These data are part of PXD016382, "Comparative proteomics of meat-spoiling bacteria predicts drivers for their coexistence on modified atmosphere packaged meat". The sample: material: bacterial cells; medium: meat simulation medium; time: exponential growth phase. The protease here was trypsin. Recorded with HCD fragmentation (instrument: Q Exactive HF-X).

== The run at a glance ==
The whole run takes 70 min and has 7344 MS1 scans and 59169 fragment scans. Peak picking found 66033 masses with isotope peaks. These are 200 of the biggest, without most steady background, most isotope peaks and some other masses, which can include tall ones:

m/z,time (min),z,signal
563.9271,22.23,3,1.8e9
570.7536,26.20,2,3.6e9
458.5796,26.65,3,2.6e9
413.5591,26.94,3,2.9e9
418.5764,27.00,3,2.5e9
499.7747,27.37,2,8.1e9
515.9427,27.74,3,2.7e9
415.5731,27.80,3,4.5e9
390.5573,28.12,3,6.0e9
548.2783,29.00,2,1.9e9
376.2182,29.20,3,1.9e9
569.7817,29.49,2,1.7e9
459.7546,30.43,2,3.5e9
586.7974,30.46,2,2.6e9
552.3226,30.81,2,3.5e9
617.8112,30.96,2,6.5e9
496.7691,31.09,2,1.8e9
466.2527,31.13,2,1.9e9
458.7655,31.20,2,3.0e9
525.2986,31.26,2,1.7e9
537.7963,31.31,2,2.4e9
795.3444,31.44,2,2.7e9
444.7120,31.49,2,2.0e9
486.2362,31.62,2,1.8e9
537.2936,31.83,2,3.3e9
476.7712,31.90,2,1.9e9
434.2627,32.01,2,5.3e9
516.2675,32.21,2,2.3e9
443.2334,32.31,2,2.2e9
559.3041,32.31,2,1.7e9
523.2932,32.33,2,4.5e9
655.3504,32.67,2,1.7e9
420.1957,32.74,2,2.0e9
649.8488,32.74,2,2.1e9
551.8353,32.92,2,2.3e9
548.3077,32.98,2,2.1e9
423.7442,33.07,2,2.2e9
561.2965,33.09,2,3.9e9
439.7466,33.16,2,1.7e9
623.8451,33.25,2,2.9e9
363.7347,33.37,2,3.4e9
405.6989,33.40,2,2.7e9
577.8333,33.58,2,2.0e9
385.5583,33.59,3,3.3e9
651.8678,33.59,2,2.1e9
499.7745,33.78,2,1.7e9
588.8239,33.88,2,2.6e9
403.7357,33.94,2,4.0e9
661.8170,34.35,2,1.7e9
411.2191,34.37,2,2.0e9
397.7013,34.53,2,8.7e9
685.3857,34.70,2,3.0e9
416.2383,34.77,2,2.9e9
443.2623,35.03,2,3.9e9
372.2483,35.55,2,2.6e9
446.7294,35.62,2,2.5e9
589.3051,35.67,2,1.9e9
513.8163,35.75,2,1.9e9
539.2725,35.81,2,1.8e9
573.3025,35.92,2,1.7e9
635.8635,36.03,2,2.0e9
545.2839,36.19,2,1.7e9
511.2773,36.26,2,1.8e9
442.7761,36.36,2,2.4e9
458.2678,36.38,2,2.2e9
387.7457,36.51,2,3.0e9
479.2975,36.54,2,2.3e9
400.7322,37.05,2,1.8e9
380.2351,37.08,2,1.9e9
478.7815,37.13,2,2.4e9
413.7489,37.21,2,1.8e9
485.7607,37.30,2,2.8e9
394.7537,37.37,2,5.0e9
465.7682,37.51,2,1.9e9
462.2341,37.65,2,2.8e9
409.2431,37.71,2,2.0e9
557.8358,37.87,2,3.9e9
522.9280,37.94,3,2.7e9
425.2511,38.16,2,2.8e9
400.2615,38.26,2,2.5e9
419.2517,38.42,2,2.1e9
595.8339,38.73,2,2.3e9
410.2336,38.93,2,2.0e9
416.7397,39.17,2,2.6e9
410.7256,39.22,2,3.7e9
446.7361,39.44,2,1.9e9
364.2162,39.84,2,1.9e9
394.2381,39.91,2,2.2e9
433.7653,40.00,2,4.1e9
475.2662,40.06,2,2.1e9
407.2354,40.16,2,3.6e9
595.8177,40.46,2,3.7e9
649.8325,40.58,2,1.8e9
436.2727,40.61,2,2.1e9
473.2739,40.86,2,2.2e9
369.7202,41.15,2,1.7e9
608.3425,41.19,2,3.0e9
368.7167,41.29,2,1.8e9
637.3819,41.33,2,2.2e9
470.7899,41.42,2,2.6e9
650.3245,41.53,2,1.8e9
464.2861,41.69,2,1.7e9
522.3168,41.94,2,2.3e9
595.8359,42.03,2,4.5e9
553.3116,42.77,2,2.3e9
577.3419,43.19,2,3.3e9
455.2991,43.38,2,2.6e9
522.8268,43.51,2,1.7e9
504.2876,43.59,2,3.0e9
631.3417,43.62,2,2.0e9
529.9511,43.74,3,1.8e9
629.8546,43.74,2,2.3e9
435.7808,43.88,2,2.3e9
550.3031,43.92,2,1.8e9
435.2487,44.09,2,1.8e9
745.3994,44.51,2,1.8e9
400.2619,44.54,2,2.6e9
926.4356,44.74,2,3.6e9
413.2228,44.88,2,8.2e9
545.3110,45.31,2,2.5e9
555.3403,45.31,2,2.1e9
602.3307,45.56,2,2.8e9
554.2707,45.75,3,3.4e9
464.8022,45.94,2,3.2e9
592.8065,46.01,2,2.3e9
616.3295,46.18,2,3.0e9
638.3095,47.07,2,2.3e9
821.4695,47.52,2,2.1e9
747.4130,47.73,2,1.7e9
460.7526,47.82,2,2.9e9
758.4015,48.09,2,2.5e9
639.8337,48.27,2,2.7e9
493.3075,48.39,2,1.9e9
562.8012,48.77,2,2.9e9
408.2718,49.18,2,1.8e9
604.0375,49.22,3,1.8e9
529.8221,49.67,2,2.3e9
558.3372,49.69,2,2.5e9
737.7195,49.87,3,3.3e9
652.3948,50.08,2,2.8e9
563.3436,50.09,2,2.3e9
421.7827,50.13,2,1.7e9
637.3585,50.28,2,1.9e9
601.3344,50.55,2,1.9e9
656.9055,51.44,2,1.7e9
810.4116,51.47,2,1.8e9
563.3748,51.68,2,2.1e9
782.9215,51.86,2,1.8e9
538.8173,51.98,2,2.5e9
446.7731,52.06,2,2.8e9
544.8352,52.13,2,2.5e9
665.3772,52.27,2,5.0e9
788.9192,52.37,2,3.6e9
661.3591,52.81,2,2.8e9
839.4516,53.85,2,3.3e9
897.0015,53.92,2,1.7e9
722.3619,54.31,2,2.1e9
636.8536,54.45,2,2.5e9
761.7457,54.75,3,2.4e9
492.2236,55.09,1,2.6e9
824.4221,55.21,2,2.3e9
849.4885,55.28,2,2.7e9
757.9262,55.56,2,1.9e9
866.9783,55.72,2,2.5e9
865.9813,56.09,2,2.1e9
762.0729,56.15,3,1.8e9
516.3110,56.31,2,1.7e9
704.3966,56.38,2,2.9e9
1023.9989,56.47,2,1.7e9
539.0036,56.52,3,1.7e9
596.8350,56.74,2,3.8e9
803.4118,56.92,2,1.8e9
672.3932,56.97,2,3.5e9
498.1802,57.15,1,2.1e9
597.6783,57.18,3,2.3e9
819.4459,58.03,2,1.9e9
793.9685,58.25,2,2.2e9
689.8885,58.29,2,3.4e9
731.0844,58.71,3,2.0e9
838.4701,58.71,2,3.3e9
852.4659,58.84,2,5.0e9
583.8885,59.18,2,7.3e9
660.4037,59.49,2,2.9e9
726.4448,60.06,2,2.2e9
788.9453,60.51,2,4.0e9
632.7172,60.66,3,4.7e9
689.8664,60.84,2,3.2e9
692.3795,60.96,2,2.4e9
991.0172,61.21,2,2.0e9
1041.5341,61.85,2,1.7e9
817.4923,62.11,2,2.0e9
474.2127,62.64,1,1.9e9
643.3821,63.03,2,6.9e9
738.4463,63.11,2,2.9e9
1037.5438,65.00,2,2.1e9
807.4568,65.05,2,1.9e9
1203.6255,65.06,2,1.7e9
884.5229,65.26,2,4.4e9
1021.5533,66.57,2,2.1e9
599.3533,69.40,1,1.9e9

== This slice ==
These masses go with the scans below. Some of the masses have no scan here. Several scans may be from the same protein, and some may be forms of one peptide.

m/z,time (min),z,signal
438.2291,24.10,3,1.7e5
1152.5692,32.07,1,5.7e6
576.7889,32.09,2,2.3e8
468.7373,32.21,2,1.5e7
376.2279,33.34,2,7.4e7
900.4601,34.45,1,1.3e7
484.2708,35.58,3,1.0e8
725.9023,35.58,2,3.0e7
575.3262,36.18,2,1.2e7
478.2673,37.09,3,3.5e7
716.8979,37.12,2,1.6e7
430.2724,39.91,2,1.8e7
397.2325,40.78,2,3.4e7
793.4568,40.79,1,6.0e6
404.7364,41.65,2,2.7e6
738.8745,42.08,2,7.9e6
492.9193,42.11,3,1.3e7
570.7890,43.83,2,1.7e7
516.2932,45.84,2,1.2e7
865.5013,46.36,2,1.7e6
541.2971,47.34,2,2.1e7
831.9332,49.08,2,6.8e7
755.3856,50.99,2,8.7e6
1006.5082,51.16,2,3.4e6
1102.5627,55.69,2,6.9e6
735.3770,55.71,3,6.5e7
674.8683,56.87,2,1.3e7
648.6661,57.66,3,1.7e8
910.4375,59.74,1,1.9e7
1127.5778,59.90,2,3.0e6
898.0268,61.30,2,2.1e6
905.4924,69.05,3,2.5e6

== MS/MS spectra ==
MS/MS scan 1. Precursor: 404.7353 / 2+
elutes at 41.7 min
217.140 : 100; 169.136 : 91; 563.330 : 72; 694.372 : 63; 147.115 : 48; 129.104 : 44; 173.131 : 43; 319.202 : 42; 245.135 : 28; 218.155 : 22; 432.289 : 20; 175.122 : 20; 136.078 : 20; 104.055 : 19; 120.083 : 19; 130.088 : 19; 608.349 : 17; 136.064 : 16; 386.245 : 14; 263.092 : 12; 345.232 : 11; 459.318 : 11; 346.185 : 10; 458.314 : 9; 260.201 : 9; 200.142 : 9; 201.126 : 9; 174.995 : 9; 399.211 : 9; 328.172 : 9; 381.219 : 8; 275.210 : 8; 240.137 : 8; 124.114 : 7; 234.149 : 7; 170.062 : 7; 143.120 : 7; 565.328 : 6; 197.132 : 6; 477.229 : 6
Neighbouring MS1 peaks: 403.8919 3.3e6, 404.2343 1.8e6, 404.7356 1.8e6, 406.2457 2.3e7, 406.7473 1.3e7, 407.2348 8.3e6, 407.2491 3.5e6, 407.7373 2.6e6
Assigned peaks:
ion	m/z
immonium M	104.06
y1-H2O	129.10
y1-NH3	130.09
y1	147.12
y2-H2O	200.14
y2-NH3	201.13
a2	217.14
y2	218.16
b2	245.14
int. MM	263.09
y3	319.20
int. MLT-H2O	328.17
int. MLT	346.19
y4	432.29
int. MMLT	477.23
y5	563.33
y6	694.37
Potential peptides:
1. IMMLTAK with an M+1 precursor | highly likely

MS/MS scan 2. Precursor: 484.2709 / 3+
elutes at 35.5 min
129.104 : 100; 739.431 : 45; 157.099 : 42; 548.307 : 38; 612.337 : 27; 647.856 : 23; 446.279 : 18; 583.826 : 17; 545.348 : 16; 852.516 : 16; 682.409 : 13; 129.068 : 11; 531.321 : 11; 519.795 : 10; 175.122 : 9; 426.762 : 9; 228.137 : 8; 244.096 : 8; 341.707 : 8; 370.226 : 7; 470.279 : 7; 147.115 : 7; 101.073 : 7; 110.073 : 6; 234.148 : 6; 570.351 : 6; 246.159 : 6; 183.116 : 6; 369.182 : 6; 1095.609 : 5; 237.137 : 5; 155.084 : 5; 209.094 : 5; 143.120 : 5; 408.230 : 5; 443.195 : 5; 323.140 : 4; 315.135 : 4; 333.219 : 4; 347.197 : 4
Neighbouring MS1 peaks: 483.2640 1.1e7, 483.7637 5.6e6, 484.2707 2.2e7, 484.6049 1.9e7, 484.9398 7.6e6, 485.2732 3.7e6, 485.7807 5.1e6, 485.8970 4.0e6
Assigned peaks:
ion	m/z
int. AG-CO	101.07
immonium H	110.07
int. AG	129.07
a2	129.10
b2	157.10
y1	175.12
b3	228.14
int. HV	237.14
int. GGE	244.10
y2	246.16
int. AGGE	315.14
y6^2+	341.71
y8^2+	426.76
y4	446.28
y10^2+	519.80
y5	545.35
y11^2+	548.31
y12^2+	583.83
y13^2+	612.34
y14^2+	647.86
y6	682.41
y7	739.43
y8	852.52
y11	1095.61
Potential peptides:
1. GVAGAGGEIGHVTVAR | almost certain
Protein: Glucokinase (glcK, A0A1D2LU08)

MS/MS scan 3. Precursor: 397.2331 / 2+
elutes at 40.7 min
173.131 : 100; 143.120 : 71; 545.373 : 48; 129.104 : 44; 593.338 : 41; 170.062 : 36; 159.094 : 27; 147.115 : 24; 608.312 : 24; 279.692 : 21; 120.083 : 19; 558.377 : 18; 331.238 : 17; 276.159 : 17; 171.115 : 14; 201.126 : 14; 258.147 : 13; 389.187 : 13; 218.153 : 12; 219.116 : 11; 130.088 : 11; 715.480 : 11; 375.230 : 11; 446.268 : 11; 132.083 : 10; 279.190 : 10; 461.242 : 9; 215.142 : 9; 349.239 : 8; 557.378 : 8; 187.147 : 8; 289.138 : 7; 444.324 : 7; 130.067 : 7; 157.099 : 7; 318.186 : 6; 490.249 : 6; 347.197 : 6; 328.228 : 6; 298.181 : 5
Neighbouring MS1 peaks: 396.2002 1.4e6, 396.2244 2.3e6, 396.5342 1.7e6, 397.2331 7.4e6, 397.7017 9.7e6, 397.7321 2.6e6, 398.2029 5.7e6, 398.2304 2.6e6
Assigned peaks:
ion	m/z
immonium F	120.08
y1-H2O	129.10
y1-NH3	130.09
y1	147.12
a2	173.13
b2	201.13
y2-H2O	258.15
y2	276.16
int. FAV	318.19
y3	375.23
y4	446.27
y5	593.34
Potential peptides:
1. SIFAVEK | highly likely
Protein: Probable septum site-determining protein MinC (minC, A0A291KD65)

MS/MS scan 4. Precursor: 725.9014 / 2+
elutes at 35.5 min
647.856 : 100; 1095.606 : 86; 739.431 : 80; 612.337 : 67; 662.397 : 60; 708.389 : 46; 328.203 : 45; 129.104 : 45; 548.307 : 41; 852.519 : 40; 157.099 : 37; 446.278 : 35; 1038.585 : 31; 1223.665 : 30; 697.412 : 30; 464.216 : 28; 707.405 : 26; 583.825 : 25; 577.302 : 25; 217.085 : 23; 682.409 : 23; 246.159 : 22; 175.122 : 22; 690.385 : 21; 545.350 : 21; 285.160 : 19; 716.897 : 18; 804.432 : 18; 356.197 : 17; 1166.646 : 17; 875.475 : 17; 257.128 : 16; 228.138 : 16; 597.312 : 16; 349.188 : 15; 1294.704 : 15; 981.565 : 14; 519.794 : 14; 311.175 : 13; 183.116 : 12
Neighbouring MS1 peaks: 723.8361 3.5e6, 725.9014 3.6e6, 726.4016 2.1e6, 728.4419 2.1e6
Same neutral mass as scan 2, in a different charge state and at about the same time. Shared peaks include that scan's y7, y8, y10^2+, y11, y11^2+, y12^2+, y13^2+ and y14^2+.
Assigned peaks:
ion	m/z
a2	129.10
b2	157.10
y1	175.12
b3	228.14
y2	246.16
int. AGAG	257.13
b4	285.16
y3-NH3	328.20
b5	356.20
y4	446.28
y10^2+	519.79
y5	545.35
y11^2+	548.31
y12^2+	583.83
y13^2+	612.34
y14^2+	647.86
y6	682.41
parent-H2O^2+	716.90
y7	739.43
y8	852.52
y9	981.57
y10	1038.59
y11	1095.61
y12	1166.65
y13	1223.67
y14	1294.70
Potential peptides:
1. GVAGAGGEIGHVTVAR | almost certain
Protein: Glucokinase (glcK, A0A1D2LU08)
Further peaks fit a co-eluting peptide: TDENDANLIDSSR (2+), giving b2 217.09, y3 349.19, y4 464.22, y5 577.30, y6 690.39, y7 804.43, y8 875.48

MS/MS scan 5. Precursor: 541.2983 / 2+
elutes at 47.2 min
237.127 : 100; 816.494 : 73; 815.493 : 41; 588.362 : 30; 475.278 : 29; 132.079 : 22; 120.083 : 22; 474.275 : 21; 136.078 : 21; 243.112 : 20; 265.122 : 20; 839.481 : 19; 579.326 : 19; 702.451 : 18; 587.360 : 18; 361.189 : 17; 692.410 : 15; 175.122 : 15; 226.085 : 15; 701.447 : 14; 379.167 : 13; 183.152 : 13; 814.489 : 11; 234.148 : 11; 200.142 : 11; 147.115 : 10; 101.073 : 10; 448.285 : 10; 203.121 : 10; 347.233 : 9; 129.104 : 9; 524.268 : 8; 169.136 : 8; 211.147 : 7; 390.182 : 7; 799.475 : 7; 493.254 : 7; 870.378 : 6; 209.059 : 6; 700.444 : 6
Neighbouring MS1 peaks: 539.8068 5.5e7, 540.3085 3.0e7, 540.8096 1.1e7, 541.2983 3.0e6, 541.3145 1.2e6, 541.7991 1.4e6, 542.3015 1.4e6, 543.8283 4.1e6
Assigned peaks:
ion	m/z
immonium Q	101.07
immonium F	120.08
y1-H2O	129.10
y1	147.12
b2-NH3	226.09
y2	234.15
b2	243.11
y3	347.23
b3	390.18
y4	448.29
int. FIMT	493.25
y5	579.33
y6	692.41
y7	839.48
Potential peptides:
1. NQFIMTLSK | almost certain
Protein: DUF1700 domain-containing protein (BTBSAS_30053, A0A1D2JQZ5)
Further peaks fit a co-eluting peptide: TYNLLIGER (2+), giving y1 175.12, b2 265.12, y3 361.19, b3 379.17, y4 474.28, y5 587.36, y6 700.44, y7 814.49

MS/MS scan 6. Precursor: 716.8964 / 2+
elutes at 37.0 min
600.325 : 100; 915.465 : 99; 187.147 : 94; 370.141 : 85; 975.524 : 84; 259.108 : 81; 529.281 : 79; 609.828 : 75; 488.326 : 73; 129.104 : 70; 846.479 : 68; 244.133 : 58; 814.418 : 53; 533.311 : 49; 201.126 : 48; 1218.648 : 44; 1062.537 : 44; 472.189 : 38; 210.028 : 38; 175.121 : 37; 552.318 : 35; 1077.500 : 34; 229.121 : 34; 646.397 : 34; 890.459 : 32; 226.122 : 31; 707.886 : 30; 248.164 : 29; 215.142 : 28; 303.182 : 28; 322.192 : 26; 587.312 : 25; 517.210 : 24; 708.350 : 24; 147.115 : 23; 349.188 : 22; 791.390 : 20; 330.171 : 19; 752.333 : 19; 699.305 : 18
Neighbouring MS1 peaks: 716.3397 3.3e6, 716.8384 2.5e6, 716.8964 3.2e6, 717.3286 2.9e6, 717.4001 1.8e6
Assigned peaks:
ion	m/z
y1	175.12
a2	187.15
b2	215.14
b3	330.17
y3	349.19
y5	533.31
y10^2+	552.32
b5	587.31
y11^2+	609.83
y6	646.40
parent-H2O^2+	707.89
y8	846.48
y9	975.52
y11	1218.65
Potential peptides:
1. TIDKEEAIALSSR | almost certain
Protein: Probable septum site-determining protein MinC (minC, A0A291KD65)

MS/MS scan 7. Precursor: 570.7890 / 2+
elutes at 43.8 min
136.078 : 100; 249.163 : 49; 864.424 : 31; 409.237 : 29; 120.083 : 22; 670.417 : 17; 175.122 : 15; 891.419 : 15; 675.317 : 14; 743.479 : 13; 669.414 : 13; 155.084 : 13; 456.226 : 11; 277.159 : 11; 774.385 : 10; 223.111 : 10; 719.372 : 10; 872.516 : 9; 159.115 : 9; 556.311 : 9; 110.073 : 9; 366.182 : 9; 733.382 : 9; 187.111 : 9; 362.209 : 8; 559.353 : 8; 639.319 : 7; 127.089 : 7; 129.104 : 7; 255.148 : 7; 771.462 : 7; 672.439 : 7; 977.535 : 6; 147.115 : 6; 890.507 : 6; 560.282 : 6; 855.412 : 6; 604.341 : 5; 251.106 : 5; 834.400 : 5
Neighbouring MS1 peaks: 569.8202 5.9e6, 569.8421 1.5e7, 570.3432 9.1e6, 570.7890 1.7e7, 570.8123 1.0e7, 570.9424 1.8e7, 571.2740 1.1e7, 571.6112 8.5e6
Assigned peaks:
ion	m/z
y1-H2O	129.10
immonium Y	136.08
y1	147.12
y2-NH3	187.11
a2	249.16
b2	277.16
y4	362.21
y6	604.34
y7	733.38
y8	864.42
Potential peptides:
1. YIMEELSAGK | highly likely
Protein: Class I SAM-dependent rRNA methyltransferase (rlmI, A0A1D2K448)
Further peaks fit a co-eluting peptide: QTIADAGYGDYFPHR (3+), giving y1 175.12, y3 409.24, y4 556.31, y5 719.37, y6 834.40, y7 891.42

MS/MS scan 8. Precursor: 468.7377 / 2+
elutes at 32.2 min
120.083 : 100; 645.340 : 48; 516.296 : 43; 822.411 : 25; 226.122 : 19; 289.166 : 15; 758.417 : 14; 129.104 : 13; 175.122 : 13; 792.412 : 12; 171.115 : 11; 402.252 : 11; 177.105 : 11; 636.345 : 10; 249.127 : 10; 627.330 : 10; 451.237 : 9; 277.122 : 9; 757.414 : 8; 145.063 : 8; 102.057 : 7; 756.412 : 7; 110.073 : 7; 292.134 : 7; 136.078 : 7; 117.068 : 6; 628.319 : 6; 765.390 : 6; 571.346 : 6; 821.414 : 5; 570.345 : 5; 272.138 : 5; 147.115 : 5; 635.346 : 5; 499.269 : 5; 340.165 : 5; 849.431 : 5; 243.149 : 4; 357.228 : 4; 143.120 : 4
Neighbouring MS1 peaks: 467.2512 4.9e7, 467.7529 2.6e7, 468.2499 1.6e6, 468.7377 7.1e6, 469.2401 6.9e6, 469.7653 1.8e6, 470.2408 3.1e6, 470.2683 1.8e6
Assigned peaks:
ion	m/z
immonium E	102.06
a2	117.07
immonium F	120.08
b2	145.06
y1	175.12
int. FE-CO	249.13
y2-NH3	272.14
int. FE	277.12
y2	289.17
b3	292.13
y3	402.25
y4-NH3	499.27
y4	516.30
y5-H2O	627.33
y5-NH3	628.32
y5	645.34
y6	792.41
y7	849.43
Potential peptides:
1. SGFENINR | almost certain
Protein: Class I SAM-dependent methyltransferase (CNY62_07780, A0A1D2KBM4)

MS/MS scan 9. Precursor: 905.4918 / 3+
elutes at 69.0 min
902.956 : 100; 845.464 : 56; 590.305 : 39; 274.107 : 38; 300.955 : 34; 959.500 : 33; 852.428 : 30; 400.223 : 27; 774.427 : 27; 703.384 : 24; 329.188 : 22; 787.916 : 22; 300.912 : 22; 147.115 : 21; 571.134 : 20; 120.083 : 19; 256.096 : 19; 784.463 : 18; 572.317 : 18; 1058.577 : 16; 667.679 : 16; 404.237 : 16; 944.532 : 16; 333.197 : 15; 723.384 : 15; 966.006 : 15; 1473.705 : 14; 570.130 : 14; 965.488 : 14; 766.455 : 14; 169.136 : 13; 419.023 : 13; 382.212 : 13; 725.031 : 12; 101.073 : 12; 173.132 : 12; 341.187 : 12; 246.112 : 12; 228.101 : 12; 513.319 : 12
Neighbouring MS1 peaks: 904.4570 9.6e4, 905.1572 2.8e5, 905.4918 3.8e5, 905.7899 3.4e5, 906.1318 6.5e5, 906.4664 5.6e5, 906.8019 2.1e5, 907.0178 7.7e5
Assigned peaks:
ion	m/z
immonium Q	101.07
immonium F	120.08
y1	147.12
a2	173.13
b3	329.19
y2	333.20
b4-H2O	382.21
b4	400.22
y3	404.24
b5	513.32
int. PVFLD	572.32
y5	590.31
y6	703.38
b8-H2O	766.46
y7	774.43
b8	784.46
y8	845.46
y9	944.53
y18^2+	965.49
y10	1058.58
y14	1473.71
Potential peptides:
1. SLQALTGLPVFLDNDANVAALGEAWK with an M+1 precursor | almost certain
Protein: Glucokinase (glcK, A0A1D2LU08)

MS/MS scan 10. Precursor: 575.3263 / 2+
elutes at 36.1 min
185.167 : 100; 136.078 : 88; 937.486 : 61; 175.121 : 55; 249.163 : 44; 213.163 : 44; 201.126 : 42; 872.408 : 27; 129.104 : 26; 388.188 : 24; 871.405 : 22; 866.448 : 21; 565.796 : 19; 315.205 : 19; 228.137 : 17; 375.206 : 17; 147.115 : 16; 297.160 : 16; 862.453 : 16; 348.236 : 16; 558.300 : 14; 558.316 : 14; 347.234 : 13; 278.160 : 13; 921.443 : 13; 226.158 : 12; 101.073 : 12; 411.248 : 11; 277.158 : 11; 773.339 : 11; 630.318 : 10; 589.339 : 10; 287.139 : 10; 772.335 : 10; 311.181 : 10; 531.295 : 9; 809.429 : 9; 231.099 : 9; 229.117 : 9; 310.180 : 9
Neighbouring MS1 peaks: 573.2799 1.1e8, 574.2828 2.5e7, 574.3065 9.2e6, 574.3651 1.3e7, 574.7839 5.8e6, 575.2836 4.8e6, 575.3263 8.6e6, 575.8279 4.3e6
Assigned peaks:
ion	m/z
y1-H2O	129.10
immonium Y	136.08
y1	147.12
a2	185.17
b2	213.16
int. IN	228.14
y3	375.21
y5	589.34
y7	809.43
y8	866.45
y9	937.49
Potential peptides:
1. LVAGGYTINNK | almost certain
Protein: Glyoxalase family protein (BTBSAS_70003, A0A2X0SC92)

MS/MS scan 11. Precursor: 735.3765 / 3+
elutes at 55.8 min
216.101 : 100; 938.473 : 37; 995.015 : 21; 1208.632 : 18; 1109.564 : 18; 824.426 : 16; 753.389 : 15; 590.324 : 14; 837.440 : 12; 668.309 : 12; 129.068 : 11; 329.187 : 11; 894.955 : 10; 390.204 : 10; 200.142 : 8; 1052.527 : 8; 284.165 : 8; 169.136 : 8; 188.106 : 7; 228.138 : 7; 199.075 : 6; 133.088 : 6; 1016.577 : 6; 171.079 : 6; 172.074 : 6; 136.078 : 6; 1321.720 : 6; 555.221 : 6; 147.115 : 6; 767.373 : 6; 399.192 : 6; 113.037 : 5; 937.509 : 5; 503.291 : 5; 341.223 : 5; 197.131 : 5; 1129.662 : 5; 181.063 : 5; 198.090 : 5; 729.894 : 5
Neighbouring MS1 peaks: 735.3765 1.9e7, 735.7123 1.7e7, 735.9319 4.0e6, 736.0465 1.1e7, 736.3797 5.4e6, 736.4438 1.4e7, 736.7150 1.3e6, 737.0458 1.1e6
Assigned peaks:
ion	m/z
int. AG	129.07
immonium Y	136.08
y1	147.12
a2	188.11
b2-H2O	198.09
b2-NH3	199.08
int. NI-CO	200.14
b2	216.10
int. NI	228.14
b3	329.19
y3	390.20
b4-NH3	399.19
y4	503.29
y5	590.32
y13^2+	729.89
y6	753.39
y7	824.43
y16^2+	837.44
y17^2+	894.96
y8	937.51
y18^2+	938.47
y19^2+	995.02
y10	1109.56
y11	1208.63
y12	1321.72
Potential peptides:
1. TNISDAGSHIVGDIAYSLNEK | almost certain
Protein: Glucokinase (glcK, A0A1D2LU08)

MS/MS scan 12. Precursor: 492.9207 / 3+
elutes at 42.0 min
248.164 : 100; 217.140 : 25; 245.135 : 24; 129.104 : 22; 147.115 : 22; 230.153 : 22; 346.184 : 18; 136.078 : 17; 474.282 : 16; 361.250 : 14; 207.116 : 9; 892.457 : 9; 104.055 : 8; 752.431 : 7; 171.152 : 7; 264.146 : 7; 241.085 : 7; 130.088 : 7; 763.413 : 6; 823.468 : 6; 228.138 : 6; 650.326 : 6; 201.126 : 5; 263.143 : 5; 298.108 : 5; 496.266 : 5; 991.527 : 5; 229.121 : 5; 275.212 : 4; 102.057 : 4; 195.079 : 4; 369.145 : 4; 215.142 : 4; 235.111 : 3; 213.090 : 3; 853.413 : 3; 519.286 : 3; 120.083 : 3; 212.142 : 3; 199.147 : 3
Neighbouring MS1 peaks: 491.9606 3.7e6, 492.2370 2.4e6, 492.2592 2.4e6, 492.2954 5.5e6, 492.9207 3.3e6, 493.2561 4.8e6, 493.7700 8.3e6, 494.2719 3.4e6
Assigned peaks:
ion	m/z
a1	102.06
immonium M	104.06
y1-H2O	129.10
y1-NH3	130.09
y1	147.12
int. GAV	228.14
b2-H2O	241.09
y2	275.21
b3-H2O	298.11
b4-H2O	369.15
y8^2+	496.27
y4	519.29
y5	650.33
y6	763.41
y7	892.46
y8	991.53
Potential peptides:
1. EEGAVVELMDEKK | almost certain
Protein: Class I SAM-dependent rRNA methyltransferase (rlmI, A0A1D2K448)

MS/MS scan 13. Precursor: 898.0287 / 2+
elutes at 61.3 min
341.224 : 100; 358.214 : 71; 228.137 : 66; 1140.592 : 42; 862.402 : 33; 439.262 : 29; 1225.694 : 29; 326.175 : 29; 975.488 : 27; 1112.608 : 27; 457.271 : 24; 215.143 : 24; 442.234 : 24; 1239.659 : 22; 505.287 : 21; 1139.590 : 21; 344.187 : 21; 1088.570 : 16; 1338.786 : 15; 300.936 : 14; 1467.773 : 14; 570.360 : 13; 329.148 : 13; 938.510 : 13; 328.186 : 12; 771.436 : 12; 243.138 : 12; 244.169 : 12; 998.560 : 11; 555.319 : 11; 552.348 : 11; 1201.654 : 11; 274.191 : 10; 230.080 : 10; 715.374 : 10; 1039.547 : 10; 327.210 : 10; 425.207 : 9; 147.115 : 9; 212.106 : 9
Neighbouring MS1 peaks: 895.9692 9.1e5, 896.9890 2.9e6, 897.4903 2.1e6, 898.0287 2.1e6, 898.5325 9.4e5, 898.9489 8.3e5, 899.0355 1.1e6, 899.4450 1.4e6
Assigned peaks:
ion	m/z
y1	147.12
a2	215.14
int. LN	228.14
b2	243.14
y2	244.17
b3-H2O	326.18
y3	341.22
b3	344.19
b4-H2O	439.26
b4	457.27
b5-H2O	552.35
b5	570.36
y7	771.44
y9	998.56
y10	1112.61
y11	1225.69
y12	1338.79
Potential peptides:
1. EITLLLNNLSETLPPK | almost certain
Protein: Class I SAM-dependent methyltransferase (CNY62_07780, A0A1D2KBM4)

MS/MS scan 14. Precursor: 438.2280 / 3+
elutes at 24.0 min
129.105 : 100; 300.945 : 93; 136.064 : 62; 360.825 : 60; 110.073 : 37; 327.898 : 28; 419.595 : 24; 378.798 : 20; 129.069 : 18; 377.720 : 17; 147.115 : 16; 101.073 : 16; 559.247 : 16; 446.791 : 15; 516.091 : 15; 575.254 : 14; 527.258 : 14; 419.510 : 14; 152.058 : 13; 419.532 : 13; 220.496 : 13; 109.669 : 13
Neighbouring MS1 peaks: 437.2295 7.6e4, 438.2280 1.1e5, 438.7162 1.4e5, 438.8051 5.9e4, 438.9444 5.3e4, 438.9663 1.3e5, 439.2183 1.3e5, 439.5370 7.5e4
Assigned peaks: -
Potential peptides: none found

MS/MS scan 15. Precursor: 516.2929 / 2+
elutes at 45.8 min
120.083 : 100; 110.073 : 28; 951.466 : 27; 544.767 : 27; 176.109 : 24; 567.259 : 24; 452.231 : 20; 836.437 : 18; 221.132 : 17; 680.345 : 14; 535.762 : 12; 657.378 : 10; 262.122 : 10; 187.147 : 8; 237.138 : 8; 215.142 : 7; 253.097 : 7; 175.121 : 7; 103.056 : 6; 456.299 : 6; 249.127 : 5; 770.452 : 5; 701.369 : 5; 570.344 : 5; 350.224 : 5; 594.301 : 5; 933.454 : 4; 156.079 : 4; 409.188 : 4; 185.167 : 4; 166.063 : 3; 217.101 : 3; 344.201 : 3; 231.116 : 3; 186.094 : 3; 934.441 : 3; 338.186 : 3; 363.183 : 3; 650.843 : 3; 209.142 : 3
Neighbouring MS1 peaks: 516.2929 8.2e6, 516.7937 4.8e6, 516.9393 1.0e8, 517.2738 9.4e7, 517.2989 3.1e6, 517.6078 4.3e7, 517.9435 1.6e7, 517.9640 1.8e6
Assigned peaks:
ion	m/z
immonium F	120.08
y1	175.12
b2	262.12
y4	456.30
y5	570.34
y6	657.38
Potential peptides:
1. FNISNPIAR | almost certain
Protein: Antiholin-like protein LrgB (pftB, A0A1D2K2P6)

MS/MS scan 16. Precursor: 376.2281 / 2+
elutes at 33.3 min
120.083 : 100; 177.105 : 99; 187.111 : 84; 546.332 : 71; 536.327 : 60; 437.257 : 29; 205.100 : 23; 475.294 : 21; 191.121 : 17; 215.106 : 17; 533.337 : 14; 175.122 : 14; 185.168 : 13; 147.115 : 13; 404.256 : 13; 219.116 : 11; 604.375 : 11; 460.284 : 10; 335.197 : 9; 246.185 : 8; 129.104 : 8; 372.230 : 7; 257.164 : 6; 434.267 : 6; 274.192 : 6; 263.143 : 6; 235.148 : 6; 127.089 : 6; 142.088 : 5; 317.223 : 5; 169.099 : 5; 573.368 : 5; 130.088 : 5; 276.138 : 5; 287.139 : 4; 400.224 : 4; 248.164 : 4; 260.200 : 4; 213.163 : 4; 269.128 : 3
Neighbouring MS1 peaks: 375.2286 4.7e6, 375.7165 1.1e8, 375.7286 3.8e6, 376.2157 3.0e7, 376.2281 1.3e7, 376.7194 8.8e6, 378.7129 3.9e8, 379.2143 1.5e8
Assigned peaks:
ion	m/z
immonium F	120.08
y1-H2O	129.10
y1-NH3	130.09
y1	147.12
a2	191.12
b2	219.12
y2	248.16
y3	335.20
y4	434.27
y5	533.34
y6	604.38
Potential peptides:
1. FAVVSTK | almost certain
Protein: Glucokinase (glcK, A0A1D2LU08)

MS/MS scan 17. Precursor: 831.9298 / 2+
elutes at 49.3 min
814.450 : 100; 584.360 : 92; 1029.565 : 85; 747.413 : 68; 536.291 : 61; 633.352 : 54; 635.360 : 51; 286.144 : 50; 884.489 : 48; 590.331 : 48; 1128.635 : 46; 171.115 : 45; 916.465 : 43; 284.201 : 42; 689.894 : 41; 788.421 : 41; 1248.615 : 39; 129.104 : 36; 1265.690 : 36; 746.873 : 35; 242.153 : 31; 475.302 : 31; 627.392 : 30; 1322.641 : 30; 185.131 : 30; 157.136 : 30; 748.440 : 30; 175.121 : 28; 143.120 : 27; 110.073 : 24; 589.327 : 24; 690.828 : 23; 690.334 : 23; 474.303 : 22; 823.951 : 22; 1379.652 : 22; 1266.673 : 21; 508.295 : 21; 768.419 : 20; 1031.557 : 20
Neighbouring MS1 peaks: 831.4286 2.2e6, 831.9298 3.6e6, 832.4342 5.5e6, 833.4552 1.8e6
Assigned peaks:
ion	m/z
immonium H	110.07
a2	143.12
b2	171.12
y1	175.12
b3	284.20
y5	584.36
y11^2+	690.33
y12^2+	746.87
y7	884.49
y8	1031.56
y10	1248.62
y11	1379.65
Potential peptides:
1. AVIMGC(+57.02)FHYPAQLR | almost certain
Protein: Probable septum site-determining protein MinC (minC, A0A291KD65)

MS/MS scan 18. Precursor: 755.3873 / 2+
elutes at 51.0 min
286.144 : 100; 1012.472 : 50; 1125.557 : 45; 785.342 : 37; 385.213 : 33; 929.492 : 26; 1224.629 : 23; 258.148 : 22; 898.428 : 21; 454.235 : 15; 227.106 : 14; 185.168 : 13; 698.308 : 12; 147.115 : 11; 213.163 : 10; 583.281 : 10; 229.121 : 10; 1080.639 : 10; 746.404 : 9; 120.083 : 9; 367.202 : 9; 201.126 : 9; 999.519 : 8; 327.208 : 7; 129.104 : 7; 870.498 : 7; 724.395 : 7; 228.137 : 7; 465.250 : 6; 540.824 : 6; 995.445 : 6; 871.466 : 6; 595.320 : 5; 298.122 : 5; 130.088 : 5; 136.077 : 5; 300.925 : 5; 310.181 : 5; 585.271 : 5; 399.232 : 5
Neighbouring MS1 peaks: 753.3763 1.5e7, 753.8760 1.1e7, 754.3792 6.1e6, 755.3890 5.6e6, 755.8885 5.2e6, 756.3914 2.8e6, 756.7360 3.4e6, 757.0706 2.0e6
Assigned peaks:
ion	m/z
y1-H2O	129.10
y1-NH3	130.09
immonium Y	136.08
y1	147.12
int. IV-CO	185.17
int. LS	201.13
int. IV	213.16
int. LN	228.14
a3	258.15
b3	286.14
y2	310.18
int. VLN	327.21
y3	367.20
b4	385.21
y4	454.24
y5	583.28
b6-NH3	595.32
y6	698.31
y7	785.34
y8	898.43
y9-NH3	995.45
y9	1012.47
y10	1125.56
y11	1224.63
Potential peptides:
1. DGIVLNLSDESGYK | almost certain
Protein: Probable septum site-determining protein MinC (minC, A0A291KD65)

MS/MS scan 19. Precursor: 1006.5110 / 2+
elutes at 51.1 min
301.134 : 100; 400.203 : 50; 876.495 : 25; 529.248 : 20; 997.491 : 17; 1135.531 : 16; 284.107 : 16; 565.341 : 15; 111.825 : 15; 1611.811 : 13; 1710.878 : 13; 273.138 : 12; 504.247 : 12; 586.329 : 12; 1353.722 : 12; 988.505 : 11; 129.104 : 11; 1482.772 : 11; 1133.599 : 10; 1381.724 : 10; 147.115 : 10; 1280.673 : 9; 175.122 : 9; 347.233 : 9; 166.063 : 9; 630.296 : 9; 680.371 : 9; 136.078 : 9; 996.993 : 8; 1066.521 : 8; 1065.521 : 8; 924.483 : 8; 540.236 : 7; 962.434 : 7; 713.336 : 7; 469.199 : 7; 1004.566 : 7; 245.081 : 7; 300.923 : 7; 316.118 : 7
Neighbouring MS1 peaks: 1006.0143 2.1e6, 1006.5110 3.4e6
Assigned peaks:
ion	m/z
y1-H2O	129.10
immonium Y	136.08
y1	147.12
a2	273.14
b2	301.13
y3	347.23
b3	400.20
b4	529.25
y5	565.34
b5	630.30
y6	680.37
b6-H2O	713.34
y8	876.50
y16^2+	924.48
parent-NH3^2+	997.49
y10	1133.60
b9	1135.53
y11	1280.67
y12	1381.72
y13	1482.77
y14	1611.81
y15	1710.88
Potential peptides:
1. YHVETTFEQPVDFASIK with an M+1 precursor | almost certain
Protein: Class I SAM-dependent rRNA methyltransferase (rlmI, A0A1D2K448)

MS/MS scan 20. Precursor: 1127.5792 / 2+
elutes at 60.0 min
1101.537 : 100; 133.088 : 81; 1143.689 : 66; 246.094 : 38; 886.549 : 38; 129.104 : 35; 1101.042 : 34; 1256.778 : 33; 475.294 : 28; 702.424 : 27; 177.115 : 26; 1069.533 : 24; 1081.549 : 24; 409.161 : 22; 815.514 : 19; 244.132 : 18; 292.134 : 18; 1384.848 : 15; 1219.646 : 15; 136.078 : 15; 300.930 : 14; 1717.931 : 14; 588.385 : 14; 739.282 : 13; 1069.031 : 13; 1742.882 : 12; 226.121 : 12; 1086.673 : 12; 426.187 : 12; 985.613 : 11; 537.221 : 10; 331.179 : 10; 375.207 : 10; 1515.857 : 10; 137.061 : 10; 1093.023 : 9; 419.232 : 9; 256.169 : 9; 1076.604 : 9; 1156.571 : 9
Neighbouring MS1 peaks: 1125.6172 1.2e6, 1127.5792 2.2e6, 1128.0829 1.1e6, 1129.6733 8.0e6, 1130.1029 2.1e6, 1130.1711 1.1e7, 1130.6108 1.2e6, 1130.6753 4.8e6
Assigned peaks:
ion	m/z
y1-H2O	129.10
immonium Y	136.08
b2	246.09
b3	409.16
y4	475.29
b4	537.22
y5	588.39
y6	702.42
b6	739.28
y7	815.51
y8	886.55
y9	985.61
y10	1086.67
y11	1143.69
y12	1256.78
y13	1384.85
y16	1717.93
Potential peptides:
1. MNYQSDMQLGTVALNITNLK | almost certain
Protein: Glyoxalase family protein (BTBSAS_70003, A0A2X0SC92)

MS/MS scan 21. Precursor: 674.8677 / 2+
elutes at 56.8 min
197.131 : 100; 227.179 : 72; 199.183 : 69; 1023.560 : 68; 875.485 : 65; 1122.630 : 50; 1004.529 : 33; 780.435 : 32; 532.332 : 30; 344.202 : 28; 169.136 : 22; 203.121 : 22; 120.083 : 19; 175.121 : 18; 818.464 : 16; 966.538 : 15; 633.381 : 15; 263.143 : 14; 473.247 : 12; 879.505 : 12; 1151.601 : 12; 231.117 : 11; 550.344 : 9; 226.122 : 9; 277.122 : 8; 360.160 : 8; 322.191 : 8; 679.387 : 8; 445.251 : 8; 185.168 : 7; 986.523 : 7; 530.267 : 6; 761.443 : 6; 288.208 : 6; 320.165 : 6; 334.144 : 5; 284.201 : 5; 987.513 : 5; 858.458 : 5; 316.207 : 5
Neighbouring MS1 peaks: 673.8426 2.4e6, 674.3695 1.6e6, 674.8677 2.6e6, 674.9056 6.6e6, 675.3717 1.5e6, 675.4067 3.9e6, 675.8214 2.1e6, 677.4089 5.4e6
Assigned peaks: -
Potential peptides: no reliable match

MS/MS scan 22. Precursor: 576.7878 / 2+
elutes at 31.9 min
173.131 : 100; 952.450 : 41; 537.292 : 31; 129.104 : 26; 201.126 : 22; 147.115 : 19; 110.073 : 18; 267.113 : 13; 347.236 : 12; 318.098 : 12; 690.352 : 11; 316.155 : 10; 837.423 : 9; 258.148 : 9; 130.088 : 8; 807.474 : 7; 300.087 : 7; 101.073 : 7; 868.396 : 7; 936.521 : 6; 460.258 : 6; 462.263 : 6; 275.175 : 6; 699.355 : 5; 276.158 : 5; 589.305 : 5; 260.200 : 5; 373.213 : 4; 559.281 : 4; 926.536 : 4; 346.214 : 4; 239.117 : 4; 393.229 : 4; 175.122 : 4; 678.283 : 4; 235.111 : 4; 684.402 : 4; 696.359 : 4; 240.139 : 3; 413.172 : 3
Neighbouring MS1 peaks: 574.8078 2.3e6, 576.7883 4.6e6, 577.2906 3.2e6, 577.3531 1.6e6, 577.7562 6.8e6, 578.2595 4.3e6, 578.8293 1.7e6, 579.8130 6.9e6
Assigned peaks:
ion	m/z
immonium Q	101.07
y1-H2O	129.10
y1-NH3	130.09
y1	147.12
a2	173.13
b2	201.13
y2-NH3	258.15
y2	275.18
b3	316.16
y3	346.21
y4	460.26
y5	589.31
y6	690.35
y7	837.42
y8	952.45
Potential peptides:
1. TVDFTENAQK | almost certain
Protein: Putative chaperone involved in Fe-S cluster assembly (BTBSAS_220034, A0A2X0S2B7)

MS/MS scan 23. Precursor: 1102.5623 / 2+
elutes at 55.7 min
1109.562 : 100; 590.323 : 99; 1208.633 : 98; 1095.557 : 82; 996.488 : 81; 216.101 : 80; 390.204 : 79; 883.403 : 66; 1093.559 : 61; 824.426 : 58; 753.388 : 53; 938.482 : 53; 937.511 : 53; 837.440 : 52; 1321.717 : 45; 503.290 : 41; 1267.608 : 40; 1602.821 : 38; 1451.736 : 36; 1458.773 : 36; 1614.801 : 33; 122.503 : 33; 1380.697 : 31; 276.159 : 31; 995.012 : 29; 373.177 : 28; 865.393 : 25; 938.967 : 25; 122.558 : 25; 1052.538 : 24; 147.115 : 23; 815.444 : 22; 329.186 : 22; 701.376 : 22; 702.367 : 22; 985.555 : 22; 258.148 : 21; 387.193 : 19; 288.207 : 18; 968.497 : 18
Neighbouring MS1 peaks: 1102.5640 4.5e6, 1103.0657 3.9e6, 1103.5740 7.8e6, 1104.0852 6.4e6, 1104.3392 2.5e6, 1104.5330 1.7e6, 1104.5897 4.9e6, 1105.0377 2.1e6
Same neutral mass as scan 11, at another charge and at about the same time. The peaks in common include that scan's y6, y7, y8, y10, y11, y12, y16^2+ and y19^2+.
Assigned peaks:
ion	m/z
y1	147.12
b2	216.10
y2-H2O	258.15
y2	276.16
b3	329.19
y3-NH3	373.18
int. ISDA	387.19
y3	390.20
y4	503.29
y5	590.32
y6	753.39
y7	824.43
y16^2+	837.44
b9-H2O	865.39
b9	883.40
y8	937.51
a10	968.50
y19^2+	995.01
b10	996.49
y9	1052.54
parent-H2O^2+	1093.56
b11	1095.56
y10	1109.56
y11	1208.63
b13	1267.61
y12	1321.72
b14	1380.70
b15	1451.74
y13	1458.77
y15	1602.82
b16	1614.80
Potential peptides:
1. TNISDAGSHIVGDIAYSLNEK | almost certain
Protein: Glucokinase (glcK, A0A1D2LU08)

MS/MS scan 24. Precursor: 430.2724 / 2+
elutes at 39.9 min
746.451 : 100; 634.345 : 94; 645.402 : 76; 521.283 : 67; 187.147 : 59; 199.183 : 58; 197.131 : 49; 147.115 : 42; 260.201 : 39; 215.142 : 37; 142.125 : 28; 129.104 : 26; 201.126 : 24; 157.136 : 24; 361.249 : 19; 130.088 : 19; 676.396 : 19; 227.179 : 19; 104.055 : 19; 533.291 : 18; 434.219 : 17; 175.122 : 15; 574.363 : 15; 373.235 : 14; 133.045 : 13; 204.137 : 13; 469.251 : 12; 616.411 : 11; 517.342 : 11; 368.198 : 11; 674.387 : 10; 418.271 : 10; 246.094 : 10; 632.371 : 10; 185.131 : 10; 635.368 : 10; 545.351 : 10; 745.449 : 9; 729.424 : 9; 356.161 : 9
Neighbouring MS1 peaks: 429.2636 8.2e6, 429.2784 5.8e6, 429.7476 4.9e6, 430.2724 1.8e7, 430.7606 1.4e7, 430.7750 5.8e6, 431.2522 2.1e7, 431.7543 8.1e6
Assigned peaks:
ion	m/z
y1-H2O	129.10
y1-NH3	130.09
y1	147.12
a2	187.15
b2-H2O	197.13
int. IL-CO	199.18
int. SI	201.13
b2	215.14
int. IL	227.18
y2	260.20
b5-H2O	469.25
y5	574.36
y6	645.40
y7-NH3	729.42
y7	746.45
Potential peptides:
1. ITANSILK | almost certain
Protein: Class I SAM-dependent methyltransferase (CNY62_07780, A0A1D2KBM4)

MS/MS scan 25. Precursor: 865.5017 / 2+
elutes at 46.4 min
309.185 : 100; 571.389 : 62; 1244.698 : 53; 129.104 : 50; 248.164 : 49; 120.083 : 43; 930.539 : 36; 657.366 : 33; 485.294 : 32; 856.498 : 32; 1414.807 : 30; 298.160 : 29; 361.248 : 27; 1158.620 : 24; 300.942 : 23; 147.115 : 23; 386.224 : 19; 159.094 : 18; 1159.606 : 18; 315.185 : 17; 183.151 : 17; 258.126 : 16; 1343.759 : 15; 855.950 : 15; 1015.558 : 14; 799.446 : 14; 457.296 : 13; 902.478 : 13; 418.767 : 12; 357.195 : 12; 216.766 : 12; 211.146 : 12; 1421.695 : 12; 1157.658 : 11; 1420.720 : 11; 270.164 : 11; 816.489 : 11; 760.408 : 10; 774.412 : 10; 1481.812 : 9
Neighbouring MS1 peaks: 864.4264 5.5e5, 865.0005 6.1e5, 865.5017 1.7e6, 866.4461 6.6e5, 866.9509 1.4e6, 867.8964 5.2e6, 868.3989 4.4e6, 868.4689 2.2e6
Assigned peaks:
ion	m/z
y1-H2O	129.10
y1	147.12
immonium W	159.09
int. PL-CO	183.15
int. PL	211.15
y2	248.16
int. WA	258.13
b2-NH3	298.16
b2	315.19
int. WAV	357.20
y3	361.25
b3	386.22
y4-NH3	457.30
b4	485.29
y5	571.39
b7	799.45
y8	816.49
parent-NH3^2+	856.50
y9	930.54
y11	1157.66
b11	1158.62
y12	1244.70
y13	1343.76
y14	1414.81
b14	1481.81
Potential peptides:
1. KWAVSNINSGTPLLTK with an M+1 precursor | almost certain
Protein: Class I SAM-dependent rRNA methyltransferase (rlmI, A0A1D2K448)

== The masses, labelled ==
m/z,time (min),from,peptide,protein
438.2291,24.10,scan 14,unlabelled,-
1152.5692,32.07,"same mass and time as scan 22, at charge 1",TVDFTENAQK,Putative chaperone involved in Fe-S cluster assembly (A0A2X0S2B7)
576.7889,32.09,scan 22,TVDFTENAQK,Putative chaperone involved in Fe-S cluster assembly (A0A2X0S2B7)
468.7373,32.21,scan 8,SGFENINR,Class I SAM-dependent methyltransferase (A0A1D2KBM4)
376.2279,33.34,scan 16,FAVVSTK,glcK
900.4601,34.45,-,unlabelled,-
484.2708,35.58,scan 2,GVAGAGGEIGHVTVAR,glcK
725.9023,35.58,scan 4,GVAGAGGEIGHVTVAR,glcK
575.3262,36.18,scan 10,LVAGGYTINNK,Glyoxalase family protein (A0A2X0SC92)
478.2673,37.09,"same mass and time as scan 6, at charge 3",TIDKEEAIALSSR,minC
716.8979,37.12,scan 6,TIDKEEAIALSSR,minC
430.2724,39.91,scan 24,ITANSILK,Class I SAM-dependent methyltransferase (A0A1D2KBM4)
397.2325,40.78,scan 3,SIFAVEK,minC
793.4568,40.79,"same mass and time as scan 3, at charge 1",SIFAVEK,minC
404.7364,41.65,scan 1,IMMLTAK with an M+1 precursor,-
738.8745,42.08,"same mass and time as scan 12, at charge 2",EEGAVVELMDEKK,rlmI
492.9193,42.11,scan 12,EEGAVVELMDEKK,rlmI
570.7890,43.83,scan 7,YIMEELSAGK,rlmI
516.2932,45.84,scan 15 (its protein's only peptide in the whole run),FNISNPIAR,pftB (rests on one peptide)
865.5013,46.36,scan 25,KWAVSNINSGTPLLTK with an M+1 precursor,rlmI
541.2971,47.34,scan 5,NQFIMTLSK,DUF1700 domain-containing protein (A0A1D2JQZ5)
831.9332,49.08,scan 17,AVIMGC(+57.02)FHYPAQLR,minC
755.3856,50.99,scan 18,DGIVLNLSDESGYK,minC
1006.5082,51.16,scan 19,YHVETTFEQPVDFASIK with an M+1 precursor,rlmI
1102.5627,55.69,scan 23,TNISDAGSHIVGDIAYSLNEK,glcK
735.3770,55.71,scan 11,TNISDAGSHIVGDIAYSLNEK,glcK
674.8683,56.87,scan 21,unlabelled,-
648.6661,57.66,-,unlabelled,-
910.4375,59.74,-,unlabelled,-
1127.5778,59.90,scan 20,MNYQSDMQLGTVALNITNLK,Glyoxalase family protein (A0A2X0SC92)
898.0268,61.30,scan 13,EITLLLNNLSETLPPK,Class I SAM-dependent methyltransferase (A0A1D2KBM4)
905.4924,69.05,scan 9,SLQALTGLPVFLDNDANVAALGEAWK with an M+1 precursor,glcK

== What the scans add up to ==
- Scans 2, 4, 9, 11, 16 and 23: 4 peptides of Glucokinase (glcK, A0A1D2LU08). These scans cover residues 17-23, 34-54, 100-125 and 156-171 of its 321 residues.
- Scans 3, 6, 17 and 18: 4 peptides of Probable septum site-determining protein MinC (minC, A0A291KD65). These scans cover residues 14-27, 162-175, 182-194 and 219-225 of its 228 residues.
- Scans 7, 12, 19 and 25: 4 peptides of Class I SAM-dependent rRNA methyltransferase (rlmI, A0A1D2K448). These scans cover residues 6-21, 31-43, 208-217 and 359-375 of its 392 residues.
- Scans 8, 13 and 24: 3 peptides of Class I SAM-dependent methyltransferase (CNY62_07780, A0A1D2KBM4). These scans cover residues 25-32, 122-137 and 172-179 of its 205 residues.
- Scans 10 and 20: 2 peptides of Glyoxalase family protein (BTBSAS_70003, A0A2X0SC92). These scans cover residues 1-20 and 250-260 of its 283 residues.